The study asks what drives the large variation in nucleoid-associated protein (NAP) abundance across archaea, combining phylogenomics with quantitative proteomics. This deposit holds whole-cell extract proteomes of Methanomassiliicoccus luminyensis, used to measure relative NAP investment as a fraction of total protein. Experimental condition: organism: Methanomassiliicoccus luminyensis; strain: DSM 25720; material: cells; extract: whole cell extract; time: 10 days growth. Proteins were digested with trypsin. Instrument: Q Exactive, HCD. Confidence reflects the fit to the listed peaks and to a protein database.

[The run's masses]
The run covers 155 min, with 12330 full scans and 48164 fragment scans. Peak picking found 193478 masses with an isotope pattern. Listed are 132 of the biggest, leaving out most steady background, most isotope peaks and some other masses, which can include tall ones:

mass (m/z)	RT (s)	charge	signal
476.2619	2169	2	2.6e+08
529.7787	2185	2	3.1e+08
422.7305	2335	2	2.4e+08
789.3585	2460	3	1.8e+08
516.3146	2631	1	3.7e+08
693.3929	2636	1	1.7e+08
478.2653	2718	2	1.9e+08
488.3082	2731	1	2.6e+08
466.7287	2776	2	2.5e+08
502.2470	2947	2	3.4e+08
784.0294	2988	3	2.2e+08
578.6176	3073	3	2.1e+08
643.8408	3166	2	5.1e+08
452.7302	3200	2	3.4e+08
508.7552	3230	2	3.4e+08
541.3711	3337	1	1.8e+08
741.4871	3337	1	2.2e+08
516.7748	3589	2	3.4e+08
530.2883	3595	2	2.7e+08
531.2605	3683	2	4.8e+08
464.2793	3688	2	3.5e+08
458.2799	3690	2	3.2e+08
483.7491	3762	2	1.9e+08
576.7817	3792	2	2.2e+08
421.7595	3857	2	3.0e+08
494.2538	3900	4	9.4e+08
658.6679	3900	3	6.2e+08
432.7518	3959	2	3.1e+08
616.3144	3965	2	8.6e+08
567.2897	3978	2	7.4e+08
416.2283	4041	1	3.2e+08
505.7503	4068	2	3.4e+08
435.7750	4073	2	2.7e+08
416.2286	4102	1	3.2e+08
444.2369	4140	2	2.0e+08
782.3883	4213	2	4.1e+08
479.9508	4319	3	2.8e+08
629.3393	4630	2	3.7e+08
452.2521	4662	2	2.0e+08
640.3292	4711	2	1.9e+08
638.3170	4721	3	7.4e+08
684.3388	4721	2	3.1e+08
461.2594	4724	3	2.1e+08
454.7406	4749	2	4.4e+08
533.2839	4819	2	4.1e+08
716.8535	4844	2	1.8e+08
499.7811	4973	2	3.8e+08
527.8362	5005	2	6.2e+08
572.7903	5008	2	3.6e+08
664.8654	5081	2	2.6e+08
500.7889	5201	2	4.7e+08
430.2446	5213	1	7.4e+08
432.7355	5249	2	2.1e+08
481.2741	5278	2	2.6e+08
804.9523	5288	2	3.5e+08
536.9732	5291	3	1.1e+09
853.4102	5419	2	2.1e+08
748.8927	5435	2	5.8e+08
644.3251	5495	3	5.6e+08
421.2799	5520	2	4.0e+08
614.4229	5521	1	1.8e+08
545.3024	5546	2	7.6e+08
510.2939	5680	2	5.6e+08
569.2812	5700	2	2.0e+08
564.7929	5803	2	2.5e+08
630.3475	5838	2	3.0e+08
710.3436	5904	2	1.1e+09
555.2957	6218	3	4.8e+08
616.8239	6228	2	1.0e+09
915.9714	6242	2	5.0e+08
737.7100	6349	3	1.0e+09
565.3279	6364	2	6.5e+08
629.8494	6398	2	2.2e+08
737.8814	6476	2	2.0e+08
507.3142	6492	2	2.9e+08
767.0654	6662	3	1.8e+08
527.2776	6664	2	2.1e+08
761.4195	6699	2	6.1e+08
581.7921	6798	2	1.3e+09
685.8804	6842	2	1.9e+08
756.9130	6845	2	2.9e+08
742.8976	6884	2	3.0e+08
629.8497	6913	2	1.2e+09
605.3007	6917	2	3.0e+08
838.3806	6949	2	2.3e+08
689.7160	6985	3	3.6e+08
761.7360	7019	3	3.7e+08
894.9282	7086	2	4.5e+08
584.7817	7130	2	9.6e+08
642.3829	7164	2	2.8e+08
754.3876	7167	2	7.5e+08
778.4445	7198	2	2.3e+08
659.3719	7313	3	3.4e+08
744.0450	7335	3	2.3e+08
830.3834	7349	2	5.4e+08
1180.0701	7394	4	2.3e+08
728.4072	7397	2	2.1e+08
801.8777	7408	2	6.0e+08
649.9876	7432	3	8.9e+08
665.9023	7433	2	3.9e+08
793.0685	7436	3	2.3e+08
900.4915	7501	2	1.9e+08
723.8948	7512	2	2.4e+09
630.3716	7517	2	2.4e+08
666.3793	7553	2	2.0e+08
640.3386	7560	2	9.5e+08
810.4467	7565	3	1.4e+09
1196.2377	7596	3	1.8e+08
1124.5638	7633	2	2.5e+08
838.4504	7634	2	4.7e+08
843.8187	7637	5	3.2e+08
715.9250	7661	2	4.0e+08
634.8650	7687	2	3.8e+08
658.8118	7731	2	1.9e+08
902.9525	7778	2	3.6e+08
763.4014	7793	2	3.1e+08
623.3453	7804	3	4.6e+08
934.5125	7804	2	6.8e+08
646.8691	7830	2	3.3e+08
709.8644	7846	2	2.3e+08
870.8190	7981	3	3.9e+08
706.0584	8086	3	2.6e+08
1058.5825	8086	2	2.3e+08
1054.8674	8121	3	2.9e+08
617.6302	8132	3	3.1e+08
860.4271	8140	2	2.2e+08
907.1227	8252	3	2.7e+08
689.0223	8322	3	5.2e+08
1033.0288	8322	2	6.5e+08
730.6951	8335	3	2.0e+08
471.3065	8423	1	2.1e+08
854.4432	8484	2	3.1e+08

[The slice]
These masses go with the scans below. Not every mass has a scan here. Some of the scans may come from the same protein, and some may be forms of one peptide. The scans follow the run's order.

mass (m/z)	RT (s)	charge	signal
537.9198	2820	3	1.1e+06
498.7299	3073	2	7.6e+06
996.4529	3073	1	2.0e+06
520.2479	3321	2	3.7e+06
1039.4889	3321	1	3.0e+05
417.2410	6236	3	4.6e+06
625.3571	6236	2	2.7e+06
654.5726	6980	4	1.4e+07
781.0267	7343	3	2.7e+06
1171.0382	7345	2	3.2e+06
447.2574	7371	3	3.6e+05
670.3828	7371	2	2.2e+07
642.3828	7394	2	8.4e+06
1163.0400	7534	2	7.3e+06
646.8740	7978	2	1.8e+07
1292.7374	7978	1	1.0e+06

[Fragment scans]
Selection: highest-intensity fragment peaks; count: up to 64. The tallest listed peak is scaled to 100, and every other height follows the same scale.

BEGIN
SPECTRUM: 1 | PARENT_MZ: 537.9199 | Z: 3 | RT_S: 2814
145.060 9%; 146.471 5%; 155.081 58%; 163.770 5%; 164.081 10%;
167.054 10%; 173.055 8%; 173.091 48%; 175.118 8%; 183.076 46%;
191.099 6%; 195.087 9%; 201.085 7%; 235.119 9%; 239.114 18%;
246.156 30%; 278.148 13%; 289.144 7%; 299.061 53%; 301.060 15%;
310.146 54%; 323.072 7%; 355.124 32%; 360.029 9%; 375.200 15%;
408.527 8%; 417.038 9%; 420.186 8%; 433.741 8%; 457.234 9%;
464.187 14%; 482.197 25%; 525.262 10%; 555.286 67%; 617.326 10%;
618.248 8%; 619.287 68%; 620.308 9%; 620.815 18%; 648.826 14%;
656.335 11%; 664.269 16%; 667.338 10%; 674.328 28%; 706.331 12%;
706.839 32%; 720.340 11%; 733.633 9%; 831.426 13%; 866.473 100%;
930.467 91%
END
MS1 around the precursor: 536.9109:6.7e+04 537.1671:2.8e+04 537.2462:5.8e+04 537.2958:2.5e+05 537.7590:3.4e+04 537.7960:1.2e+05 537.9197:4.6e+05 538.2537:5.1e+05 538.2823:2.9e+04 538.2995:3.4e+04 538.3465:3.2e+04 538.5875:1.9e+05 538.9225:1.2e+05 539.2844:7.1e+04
Fragment ions:
y1+ +R: 175.118
y5+: 619.287
y5++: 310.146
y6+ +T: 720.340
y8+ +PL: 930.467
y11++ +ATH: 620.308
y12++ +G: 648.826
y13++ +N[+0.9840]: 706.331
b2+ +EA: 201.085
y9-H2O++: 525.262
b2-H2O+: 183.076
b4-H2O+: 355.124
b7-H2O+: 664.269
a2+: 173.091
Top candidate: EAN[+0.9840]GATHPLTPMESR - 90%
Protein: DNA-directed RNA polymerase subunit beta (MMINT_19620, R9T8I7, Methanomassiliicoccus intestinalis)

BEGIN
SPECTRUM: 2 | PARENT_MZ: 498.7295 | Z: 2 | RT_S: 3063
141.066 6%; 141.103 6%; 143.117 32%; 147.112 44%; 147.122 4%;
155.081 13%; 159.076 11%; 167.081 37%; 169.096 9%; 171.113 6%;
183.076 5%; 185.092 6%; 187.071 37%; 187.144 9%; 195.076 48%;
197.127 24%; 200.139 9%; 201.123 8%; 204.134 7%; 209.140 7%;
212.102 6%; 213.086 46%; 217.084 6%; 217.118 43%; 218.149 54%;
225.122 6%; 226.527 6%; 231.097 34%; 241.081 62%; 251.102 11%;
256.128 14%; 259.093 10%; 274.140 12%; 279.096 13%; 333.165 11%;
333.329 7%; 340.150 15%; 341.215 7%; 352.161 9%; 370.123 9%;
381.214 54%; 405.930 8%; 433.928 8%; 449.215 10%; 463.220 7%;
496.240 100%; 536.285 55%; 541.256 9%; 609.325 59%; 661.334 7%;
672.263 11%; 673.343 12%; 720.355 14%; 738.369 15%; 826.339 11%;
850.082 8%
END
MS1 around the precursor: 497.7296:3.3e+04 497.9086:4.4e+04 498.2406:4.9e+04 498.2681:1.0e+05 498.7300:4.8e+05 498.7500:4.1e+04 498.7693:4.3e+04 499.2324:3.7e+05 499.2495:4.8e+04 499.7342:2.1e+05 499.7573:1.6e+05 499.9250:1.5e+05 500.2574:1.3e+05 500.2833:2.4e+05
Fragment ions:
y1+ +K: 147.112
y2+ +A: 218.149
y3+ +Y: 381.214
y4+ +D: 496.240
y5+ +I: 609.325
y6+ +E: 738.369
b2+ +EE: 259.093
y2-H2O+: 200.139
y2-NH3+: 201.123
y6-H2O+: 720.355
b2-H2O+: 241.081
b3-H2O+: 370.123
a2+: 231.097
int DY-CO: 251.102
int DY: 279.096
int IDYA: 463.220
Top candidate: EEEIDYAK - 95%
Protein: Argininosuccinate synthase (argG, R9T6B4, Methanomassiliicoccus intestinalis)

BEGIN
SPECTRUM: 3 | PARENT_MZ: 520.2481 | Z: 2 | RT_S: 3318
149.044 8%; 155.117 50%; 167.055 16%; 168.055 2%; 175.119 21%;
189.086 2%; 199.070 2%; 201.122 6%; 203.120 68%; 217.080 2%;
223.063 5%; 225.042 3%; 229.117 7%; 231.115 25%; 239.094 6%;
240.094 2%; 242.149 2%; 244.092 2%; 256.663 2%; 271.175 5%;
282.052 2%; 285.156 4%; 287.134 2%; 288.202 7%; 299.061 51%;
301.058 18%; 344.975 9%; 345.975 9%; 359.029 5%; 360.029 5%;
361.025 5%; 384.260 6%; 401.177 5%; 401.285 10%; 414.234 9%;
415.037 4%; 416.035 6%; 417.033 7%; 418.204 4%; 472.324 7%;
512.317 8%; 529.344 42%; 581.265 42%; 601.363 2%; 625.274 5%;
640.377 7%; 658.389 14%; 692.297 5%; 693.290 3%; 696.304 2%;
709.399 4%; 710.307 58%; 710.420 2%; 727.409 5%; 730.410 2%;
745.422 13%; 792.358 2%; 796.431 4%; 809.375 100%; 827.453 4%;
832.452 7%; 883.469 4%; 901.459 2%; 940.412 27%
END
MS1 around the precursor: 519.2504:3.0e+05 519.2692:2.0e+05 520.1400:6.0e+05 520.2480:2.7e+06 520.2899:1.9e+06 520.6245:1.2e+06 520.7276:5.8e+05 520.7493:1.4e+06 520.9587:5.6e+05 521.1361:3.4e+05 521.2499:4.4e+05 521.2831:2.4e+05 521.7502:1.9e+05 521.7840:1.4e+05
Fragment ions:
y1+ +R: 175.119
y3+ +NE: 418.204
y4+ +Y: 581.265
y5+ +E: 710.307
y6+ +V: 809.375
y7+ +M: 940.412
b2+ +VM: 231.115
y2-NH3+: 287.134
y3-NH3+: 401.177
y5-H2O+: 692.297
a2+: 203.120
int VE-CO: 201.122
int VE: 229.117
int NE: 244.092
Top candidate: VMVEYNER - 99%
Protein: DNA-directed RNA polymerase subunit beta (MMINT_19620, R9T8I7, Methanomassiliicoccus intestinalis)

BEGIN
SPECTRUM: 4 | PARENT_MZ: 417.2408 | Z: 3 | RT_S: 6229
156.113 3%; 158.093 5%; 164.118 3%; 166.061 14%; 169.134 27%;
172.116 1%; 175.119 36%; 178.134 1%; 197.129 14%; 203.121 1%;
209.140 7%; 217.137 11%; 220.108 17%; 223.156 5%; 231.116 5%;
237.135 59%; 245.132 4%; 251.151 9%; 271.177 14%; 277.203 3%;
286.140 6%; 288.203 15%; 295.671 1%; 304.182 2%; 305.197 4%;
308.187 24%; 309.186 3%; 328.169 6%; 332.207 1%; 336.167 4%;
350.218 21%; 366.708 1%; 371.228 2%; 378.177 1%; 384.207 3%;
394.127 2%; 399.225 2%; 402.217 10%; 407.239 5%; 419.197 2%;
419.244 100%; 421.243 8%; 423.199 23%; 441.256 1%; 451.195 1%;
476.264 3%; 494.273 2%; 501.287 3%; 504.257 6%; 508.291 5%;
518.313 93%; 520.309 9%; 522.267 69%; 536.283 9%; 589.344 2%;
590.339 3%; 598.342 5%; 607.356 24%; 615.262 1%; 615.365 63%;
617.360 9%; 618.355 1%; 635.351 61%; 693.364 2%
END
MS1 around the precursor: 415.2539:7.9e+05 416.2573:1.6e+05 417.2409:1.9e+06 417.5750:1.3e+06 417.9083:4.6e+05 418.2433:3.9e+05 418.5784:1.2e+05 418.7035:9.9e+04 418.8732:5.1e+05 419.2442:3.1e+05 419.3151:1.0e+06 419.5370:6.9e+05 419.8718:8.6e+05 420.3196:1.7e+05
Fragment ions:
y1+ +R: 175.119
y2+ +L: 288.203
y3+ +M: 419.244
y4+ +V: 518.313
y5+ +P: 615.365
y5++: 308.187
b2+ +VH: 237.135
b3+ +I: 350.218
b4+ +G: 407.239
b5+ +D: 522.267
b6+ +L: 635.351
b7++ +P: 366.708
y1-NH3+: 158.093
y2-NH3+: 271.177
y3-NH3+: 402.217
y4-NH3+: 501.287
y5-NH3+: 598.342
b3-H2O+: 332.207
b5-H2O+: 504.257
a2+: 209.140
a5+: 494.273
a6+: 607.356
int PV-CO: 169.134
int PV: 197.129
int VM-CO: 203.121
int ML-CO: 217.137
int HI-CO: 223.156
int VM: 231.116
int ML: 245.132
int HI: 251.151
int IGD: 286.140
int PVM: 328.169
int IGDL: 399.225
int HIGD: 423.199
int LPVM: 441.256
Top candidate: VHIGDLPVMLR - 99%
Protein: DNA-directed RNA polymerase subunit beta (MMINT_19620, R9T8I7, Methanomassiliicoccus intestinalis)

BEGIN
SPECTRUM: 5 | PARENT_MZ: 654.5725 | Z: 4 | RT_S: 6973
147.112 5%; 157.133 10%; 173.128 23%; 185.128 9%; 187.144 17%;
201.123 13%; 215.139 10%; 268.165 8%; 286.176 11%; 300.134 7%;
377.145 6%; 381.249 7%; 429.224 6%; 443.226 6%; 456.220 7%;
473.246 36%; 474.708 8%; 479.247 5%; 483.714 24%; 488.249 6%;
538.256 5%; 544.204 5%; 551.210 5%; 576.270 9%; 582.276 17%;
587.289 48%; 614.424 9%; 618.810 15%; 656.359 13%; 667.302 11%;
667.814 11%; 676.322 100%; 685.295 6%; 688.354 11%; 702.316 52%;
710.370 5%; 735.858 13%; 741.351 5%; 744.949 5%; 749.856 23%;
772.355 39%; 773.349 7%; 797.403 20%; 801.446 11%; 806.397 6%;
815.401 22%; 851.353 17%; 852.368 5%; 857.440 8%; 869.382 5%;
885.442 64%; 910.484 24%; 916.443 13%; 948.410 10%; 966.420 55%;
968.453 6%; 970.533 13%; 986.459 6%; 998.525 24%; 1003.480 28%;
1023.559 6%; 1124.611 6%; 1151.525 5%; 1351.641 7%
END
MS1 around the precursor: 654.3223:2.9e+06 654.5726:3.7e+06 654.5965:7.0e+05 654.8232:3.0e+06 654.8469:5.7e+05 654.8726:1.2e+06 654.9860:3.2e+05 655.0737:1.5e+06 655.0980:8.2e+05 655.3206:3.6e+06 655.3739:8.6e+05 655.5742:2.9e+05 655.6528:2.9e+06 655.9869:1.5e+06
Fragment ions:
y4+: 473.246
y5+ +N: 587.289
y6+ +D: 702.316
y7+ +L: 815.401
y8+ +T: 916.443
y9+ +S: 1003.480
b2+ +SI: 201.123
b6+: 688.354
b9++ +ISS: 488.249
b11++ +FN: 618.810
b12+ +D: 1351.641
b12++: 676.322
b13++ +F: 749.856
b14++ +L: 806.397
y4-NH3+: 456.220
y6-NH3+: 685.295
y9-NH3+: 986.459
b9-H2O++: 479.247
b12-NH3++: 667.814
b13-NH3++: 741.351
a2+: 173.128
int TL-CO: 187.144
int TL: 215.139
int FND: 377.145
Top candidate: SIVNHHISSFNDFLSTLDNPNSR picked at isotope +1 - 99%
Protein: DNA-directed RNA polymerase subunit beta (MMINT_19620, R9T8I7, Methanomassiliicoccus intestinalis)

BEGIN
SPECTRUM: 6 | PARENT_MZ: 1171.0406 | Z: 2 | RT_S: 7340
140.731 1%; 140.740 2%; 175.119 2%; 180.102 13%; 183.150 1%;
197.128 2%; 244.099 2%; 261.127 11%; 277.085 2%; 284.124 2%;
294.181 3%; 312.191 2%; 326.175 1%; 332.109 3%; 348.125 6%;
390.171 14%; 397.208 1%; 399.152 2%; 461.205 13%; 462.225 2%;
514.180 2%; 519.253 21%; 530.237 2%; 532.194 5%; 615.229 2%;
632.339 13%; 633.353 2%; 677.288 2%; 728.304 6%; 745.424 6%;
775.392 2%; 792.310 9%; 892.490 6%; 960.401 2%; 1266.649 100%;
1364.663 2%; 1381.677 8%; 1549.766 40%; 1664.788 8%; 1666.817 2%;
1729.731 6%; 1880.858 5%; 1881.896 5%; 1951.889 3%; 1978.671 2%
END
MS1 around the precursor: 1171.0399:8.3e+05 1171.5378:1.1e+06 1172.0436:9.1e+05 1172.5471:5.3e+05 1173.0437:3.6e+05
Fragment ions:
y1+ +R: 175.119
y4+ +GTE: 462.225
y5+ +G: 519.253
y6+ +I: 632.339
y7+ +L: 745.424
y8+ +F: 892.490
y12+: 1266.649
y13+ +D: 1381.677
y18+: 1880.858
y19+ +A: 1951.889
b2+ +LM[+15.9949]: 261.127
b3+ +E: 390.171
b4+ +A: 461.205
b9+: 960.401
y13-NH3+: 1364.663
b2-CH4SO+: 197.128
b4-CH4SO+: 397.208
int M[+15.9949]E: 277.085
int M[+15.9949]EA: 348.125
Top candidate: LM[+15.9949]EAGED[+14.0157]PSDPGGYFLIGGTER - 55%; or LM[+15.9949]EAGE[+14.0157]DPSDPGGYFLIGGTER - 30%
Protein: DNA-directed RNA polymerase subunit beta (MMINT_19620, R9T8I7, Methanomassiliicoccus intestinalis)

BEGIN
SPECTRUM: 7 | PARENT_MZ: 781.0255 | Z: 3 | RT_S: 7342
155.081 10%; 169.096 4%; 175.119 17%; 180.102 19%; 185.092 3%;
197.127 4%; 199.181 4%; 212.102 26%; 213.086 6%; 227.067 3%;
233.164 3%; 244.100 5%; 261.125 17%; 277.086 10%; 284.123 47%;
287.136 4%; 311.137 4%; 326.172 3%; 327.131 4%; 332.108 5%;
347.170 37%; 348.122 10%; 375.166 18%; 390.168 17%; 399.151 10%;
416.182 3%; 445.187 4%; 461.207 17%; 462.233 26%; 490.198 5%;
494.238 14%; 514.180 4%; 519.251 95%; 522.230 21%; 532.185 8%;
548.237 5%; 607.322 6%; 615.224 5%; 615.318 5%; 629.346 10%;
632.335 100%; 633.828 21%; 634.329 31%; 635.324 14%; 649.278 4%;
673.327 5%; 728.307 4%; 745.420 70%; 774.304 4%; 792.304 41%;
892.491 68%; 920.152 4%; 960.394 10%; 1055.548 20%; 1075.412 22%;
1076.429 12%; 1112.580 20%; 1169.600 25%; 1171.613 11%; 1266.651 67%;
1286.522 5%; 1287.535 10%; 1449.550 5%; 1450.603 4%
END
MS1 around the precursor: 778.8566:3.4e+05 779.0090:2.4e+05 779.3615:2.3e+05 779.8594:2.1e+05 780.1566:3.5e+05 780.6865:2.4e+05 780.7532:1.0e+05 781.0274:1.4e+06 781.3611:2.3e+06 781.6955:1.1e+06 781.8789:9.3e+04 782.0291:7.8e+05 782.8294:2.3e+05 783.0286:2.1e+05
Fragment ions:
y1+ +R: 175.119
y4+ +GTE: 462.233
y5+ +G: 519.251
y6+ +I: 632.335
y7+ +L: 745.420
y8+ +F: 892.491
y9+ +Y: 1055.548
y10+ +G: 1112.580
y11+ +G: 1169.600
y12+ +P: 1266.651
y12++: 633.828
b2+ +LM[+15.9949]: 261.125
b3+ +E: 390.168
b4+ +A: 461.207
b9+: 960.394
b10+ +D: 1075.412
b13+ +PGG: 1286.522
y2-NH3+: 287.136
y6-NH3+: 615.318
b2-CH4SO+: 197.127
b3-CH4SO+: 326.172
int PG: 155.081
int PS: 185.092
int PGG: 212.102
int DP: 213.086
int M[+15.9949]E: 277.086
int YF: 311.137
int DPGG: 327.131
int M[+15.9949]EA: 348.122
int PGGY: 375.166
y12++ isotope: 634.329
Top candidate: LM[+15.9949]EAGED[+14.0157]PSDPGGYFLIGGTER - 50%; or LM[+15.9949]EAGE[+14.0157]DPSDPGGYFLIGGTER - 25%; or LM[+15.9949]EAGEDPSD[+14.0157]PGGYFLIGGTER - 10%
Protein: DNA-directed RNA polymerase subunit beta (MMINT_19620, R9T8I7, Methanomassiliicoccus intestinalis)

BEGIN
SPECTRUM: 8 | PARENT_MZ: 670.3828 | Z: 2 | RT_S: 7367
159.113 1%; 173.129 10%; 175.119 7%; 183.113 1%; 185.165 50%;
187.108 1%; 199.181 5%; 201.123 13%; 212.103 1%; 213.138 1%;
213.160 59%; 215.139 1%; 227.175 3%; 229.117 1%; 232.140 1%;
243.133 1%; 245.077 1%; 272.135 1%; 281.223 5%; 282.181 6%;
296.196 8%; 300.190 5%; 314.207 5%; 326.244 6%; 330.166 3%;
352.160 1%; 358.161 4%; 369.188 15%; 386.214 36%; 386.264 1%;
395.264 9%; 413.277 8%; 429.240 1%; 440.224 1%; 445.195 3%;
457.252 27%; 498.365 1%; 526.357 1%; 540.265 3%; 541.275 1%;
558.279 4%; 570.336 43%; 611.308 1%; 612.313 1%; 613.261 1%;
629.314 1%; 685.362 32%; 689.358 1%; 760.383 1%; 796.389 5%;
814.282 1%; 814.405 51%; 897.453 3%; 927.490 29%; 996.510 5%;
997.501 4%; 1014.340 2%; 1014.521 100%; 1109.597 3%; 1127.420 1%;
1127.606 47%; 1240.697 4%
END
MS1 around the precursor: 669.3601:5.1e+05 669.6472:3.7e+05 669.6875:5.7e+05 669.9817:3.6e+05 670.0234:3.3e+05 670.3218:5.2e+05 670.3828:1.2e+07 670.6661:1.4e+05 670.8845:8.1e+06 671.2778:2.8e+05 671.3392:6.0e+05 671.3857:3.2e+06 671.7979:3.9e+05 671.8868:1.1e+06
Fragment ions:
y1+ +R: 175.119
y3+ +PN: 386.214
y4+ +A: 457.252
y5+ +L: 570.336
y6+ +D: 685.362
y7+ +E: 814.405
y8+ +L: 927.490
y9+ +S: 1014.521
y10+ +I: 1127.606
y11+ +L: 1240.697
b2+ +VL: 213.160
b3+ +I: 326.244
b4+ +S: 413.277
b5+ +L: 526.357
y2-NH3+: 272.135
y3-NH3+: 369.188
y4-NH3+: 440.224
y7-H2O+: 796.389
y9-H2O+: 996.510
y9-NH3+: 997.501
y10-H2O+: 1109.597
b4-H2O+: 395.264
a2+: 185.165
a5+: 498.365
int IS-CO: 173.129
int IS-H2O: 183.113
int LI-CO: 199.181
int IS: 201.123
int PN: 212.103
int LE-CO: 215.139
int LI: 227.175
int DL: 229.117
int LE: 243.133
int ED: 245.077
int LAP: 282.181
int LIS-H2O: 296.196
int LIS: 314.207
int SLE: 330.166
int LED: 358.161
int SLED: 445.195
Top candidate: VLISLEDLAPNR - 99%
Protein: DNA-directed RNA polymerase subunit beta (MMINT_19620, R9T8I7, Methanomassiliicoccus intestinalis)

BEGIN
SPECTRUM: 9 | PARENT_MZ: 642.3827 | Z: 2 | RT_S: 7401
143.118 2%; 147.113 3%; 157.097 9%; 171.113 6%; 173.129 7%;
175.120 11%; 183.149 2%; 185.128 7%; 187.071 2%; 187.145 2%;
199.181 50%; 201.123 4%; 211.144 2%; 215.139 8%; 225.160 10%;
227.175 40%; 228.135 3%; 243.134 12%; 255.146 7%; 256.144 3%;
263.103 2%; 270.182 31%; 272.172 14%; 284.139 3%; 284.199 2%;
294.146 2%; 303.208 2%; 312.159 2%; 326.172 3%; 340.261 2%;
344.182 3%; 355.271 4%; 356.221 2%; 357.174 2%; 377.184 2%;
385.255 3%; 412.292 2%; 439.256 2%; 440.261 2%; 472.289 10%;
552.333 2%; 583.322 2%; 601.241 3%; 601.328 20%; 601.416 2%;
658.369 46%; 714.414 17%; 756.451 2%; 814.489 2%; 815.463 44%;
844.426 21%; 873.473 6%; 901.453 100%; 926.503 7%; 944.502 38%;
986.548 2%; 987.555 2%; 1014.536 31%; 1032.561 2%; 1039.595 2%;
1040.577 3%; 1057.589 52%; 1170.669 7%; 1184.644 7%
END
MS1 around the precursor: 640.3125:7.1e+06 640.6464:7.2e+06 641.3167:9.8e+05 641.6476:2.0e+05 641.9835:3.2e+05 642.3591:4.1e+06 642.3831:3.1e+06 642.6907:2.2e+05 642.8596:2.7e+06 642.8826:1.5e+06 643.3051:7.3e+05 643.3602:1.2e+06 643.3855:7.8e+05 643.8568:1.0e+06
Fragment ions:
y1+ +R: 175.120
y2+ +P: 272.172
y3+ +I: 385.255
y4+ +S: 472.289
y5+ +E: 601.328
y6+ +L: 714.414
y7+ +T: 815.463
y8+ +E: 944.502
y9+ +L: 1057.589
y10+ +L: 1170.669
b2+ +IL: 227.175
b3+ +L: 340.261
y2-NH3+: 255.146
y5-H2O+: 583.322
y8-H2O+: 926.503
b5-H2O+: 552.333
a2+: 199.181
int SI-CO: 173.129
int IP-CO: 183.149
int TL-CO: 187.145
int SI: 201.123
int IP: 211.144
int TL: 215.139
int LE: 243.134
int LET-H2O: 326.172
int LET: 344.182
int LLE: 356.221
Top candidate: ILLETLESIPR - 99%
Protein: Phosphoenolpyruvate carboxylase (MMINT_00470, R9T7Y4, Methanomassiliicoccus intestinalis)

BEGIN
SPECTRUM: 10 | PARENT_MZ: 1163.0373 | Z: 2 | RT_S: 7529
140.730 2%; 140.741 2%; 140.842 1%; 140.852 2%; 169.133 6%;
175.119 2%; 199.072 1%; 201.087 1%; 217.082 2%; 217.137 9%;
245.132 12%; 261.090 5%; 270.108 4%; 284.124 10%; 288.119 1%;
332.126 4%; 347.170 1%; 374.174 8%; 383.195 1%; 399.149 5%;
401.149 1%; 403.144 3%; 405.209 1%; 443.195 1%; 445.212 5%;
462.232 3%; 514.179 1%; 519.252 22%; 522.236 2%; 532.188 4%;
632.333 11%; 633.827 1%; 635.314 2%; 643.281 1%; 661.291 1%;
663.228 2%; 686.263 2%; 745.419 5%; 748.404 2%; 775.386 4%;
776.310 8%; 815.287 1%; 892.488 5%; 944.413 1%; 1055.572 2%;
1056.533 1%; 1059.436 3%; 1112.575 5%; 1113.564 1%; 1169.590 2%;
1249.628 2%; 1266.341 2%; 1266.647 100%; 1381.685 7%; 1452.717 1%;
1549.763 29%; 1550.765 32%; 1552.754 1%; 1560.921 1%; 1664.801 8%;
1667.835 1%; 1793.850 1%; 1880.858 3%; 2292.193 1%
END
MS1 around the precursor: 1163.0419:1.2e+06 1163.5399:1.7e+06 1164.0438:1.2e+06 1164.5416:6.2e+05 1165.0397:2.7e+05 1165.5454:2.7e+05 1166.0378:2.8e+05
Fragment ions:
y1+ +R: 175.119
y3+ +TE: 405.209
y4+ +G: 462.232
y5+ +G: 519.252
y6+ +I: 632.333
y7+ +L: 745.419
y8+ +F: 892.488
y10+ +GY: 1112.575
y11+ +G: 1169.590
y12+ +P: 1266.647
y12++: 633.827
y13+ +D: 1381.685
y18+: 1880.858
b2+ +LM: 245.132
b3+ +E: 374.174
b4+ +A: 445.212
b9+: 944.413
b10+ +D: 1059.436
y12-NH3+: 1249.628
a2+: 217.137
int EA: 201.087
int ME: 261.090
int DPG: 270.108
int GTE: 288.119
int MEA: 332.126
int PGGYF: 522.236
int PGGYFL: 635.314
Top candidate: LMEAGED[+14.0157]PSDPGGYFLIGGTER - 55%; or LMEAGE[+14.0157]DPSDPGGYFLIGGTER - 30%; or other - 15%
Protein: DNA-directed RNA polymerase subunit beta (MMINT_19620, R9T8I7, Methanomassiliicoccus intestinalis)

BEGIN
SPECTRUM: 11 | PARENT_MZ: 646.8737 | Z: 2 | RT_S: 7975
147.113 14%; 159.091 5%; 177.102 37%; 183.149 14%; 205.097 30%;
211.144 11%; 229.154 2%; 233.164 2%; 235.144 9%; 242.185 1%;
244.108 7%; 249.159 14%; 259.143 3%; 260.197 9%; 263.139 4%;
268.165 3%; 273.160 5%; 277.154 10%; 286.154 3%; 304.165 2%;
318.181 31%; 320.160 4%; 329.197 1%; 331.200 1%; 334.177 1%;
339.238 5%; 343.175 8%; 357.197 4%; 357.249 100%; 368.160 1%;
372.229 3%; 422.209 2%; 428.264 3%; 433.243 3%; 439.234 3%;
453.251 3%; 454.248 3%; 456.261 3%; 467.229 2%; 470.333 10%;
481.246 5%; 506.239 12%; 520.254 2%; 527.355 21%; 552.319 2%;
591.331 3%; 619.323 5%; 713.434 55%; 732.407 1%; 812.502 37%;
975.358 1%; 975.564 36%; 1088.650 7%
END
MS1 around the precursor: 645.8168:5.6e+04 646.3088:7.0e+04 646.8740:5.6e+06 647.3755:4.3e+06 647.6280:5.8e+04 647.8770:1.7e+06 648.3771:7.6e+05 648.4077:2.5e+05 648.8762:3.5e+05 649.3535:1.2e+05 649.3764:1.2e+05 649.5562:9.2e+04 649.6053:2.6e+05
Fragment ions:
y1+ +K: 147.113
y2+ +L: 260.197
y3+ +P: 357.249
y4+ +L: 470.333
y5+ +G: 527.355
y6+ +W: 713.434
y7+ +V: 812.502
y8+ +Y: 975.564
y9+ +I: 1088.650
b2+ +GF: 205.097
b3+ +I: 318.181
b4+ +Y: 481.246
y2-H2O+: 242.185
y3-H2O+: 339.238
a2+: 177.102
a4+: 453.251
int LP-CO: 183.149
int LP: 211.144
int YV-CO: 235.144
int WG: 244.108
int IY-CO: 249.159
int YV: 263.139
int GLP: 268.165
int IY: 277.154
int VW: 286.154
int VWG: 343.175
int WGLP: 454.248
int VWGL: 456.261
int YVWG: 506.239
imm. W: 159.091
Top candidate: GFIYVWGLPLK - 99%
Protein: Argininosuccinate synthase (argG, R9T6B4, Methanomassiliicoccus intestinalis)

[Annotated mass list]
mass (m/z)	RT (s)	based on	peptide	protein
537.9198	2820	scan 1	EAN[+0.9840]GATHPLTPMESR	DNA-directed RNA polymerase subunit beta (R9T8I7)
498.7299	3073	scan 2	EEEIDYAK	argG
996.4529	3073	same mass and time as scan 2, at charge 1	EEEIDYAK	argG
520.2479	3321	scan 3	VMVEYNER	DNA-directed RNA polymerase subunit beta (R9T8I7)
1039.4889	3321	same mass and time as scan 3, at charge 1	VMVEYNER	DNA-directed RNA polymerase subunit beta (R9T8I7)
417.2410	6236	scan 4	VHIGDLPVMLR	DNA-directed RNA polymerase subunit beta (R9T8I7)
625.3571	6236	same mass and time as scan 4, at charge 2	VHIGDLPVMLR	DNA-directed RNA polymerase subunit beta (R9T8I7)
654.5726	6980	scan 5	SIVNHHISSFNDFLSTLDNPNSR picked at isotope +1	DNA-directed RNA polymerase subunit beta (R9T8I7)
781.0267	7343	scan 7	LM[+15.9949]EAGED[+14.0157]PSDPGGYFLIGGTER (site uncertain)	DNA-directed RNA polymerase subunit beta (R9T8I7)
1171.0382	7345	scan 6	LM[+15.9949]EAGED[+14.0157]PSDPGGYFLIGGTER (site uncertain)	DNA-directed RNA polymerase subunit beta (R9T8I7)
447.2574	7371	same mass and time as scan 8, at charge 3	VLISLEDLAPNR	DNA-directed RNA polymerase subunit beta (R9T8I7)
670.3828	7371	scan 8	VLISLEDLAPNR	DNA-directed RNA polymerase subunit beta (R9T8I7)
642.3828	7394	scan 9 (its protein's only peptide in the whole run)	ILLETLESIPR	Phosphoenolpyruvate carboxylase (R9T7Y4) (rests on one peptide)
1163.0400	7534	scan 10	LMEAGED[+14.0157]PSDPGGYFLIGGTER (site uncertain)	DNA-directed RNA polymerase subunit beta (R9T8I7)
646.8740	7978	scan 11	GFIYVWGLPLK	argG
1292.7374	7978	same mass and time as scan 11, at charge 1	GFIYVWGLPLK	argG

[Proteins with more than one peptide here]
- Scans 1, 3, 4, 5, 6, 7, 8 and 10: 6 peptides of DNA-directed RNA polymerase subunit beta (MMINT_19620, R9T8I7, Methanomassiliicoccus intestinalis). These scans cover residues 13-35, 99-113, 141-151 and 177-218 of its 1199 residues.
- Scans 2 and 11: 2 peptides of Argininosuccinate synthase (argG, R9T6B4, Methanomassiliicoccus intestinalis). These scans cover residues 165-172 and 392-402 of its 429 residues.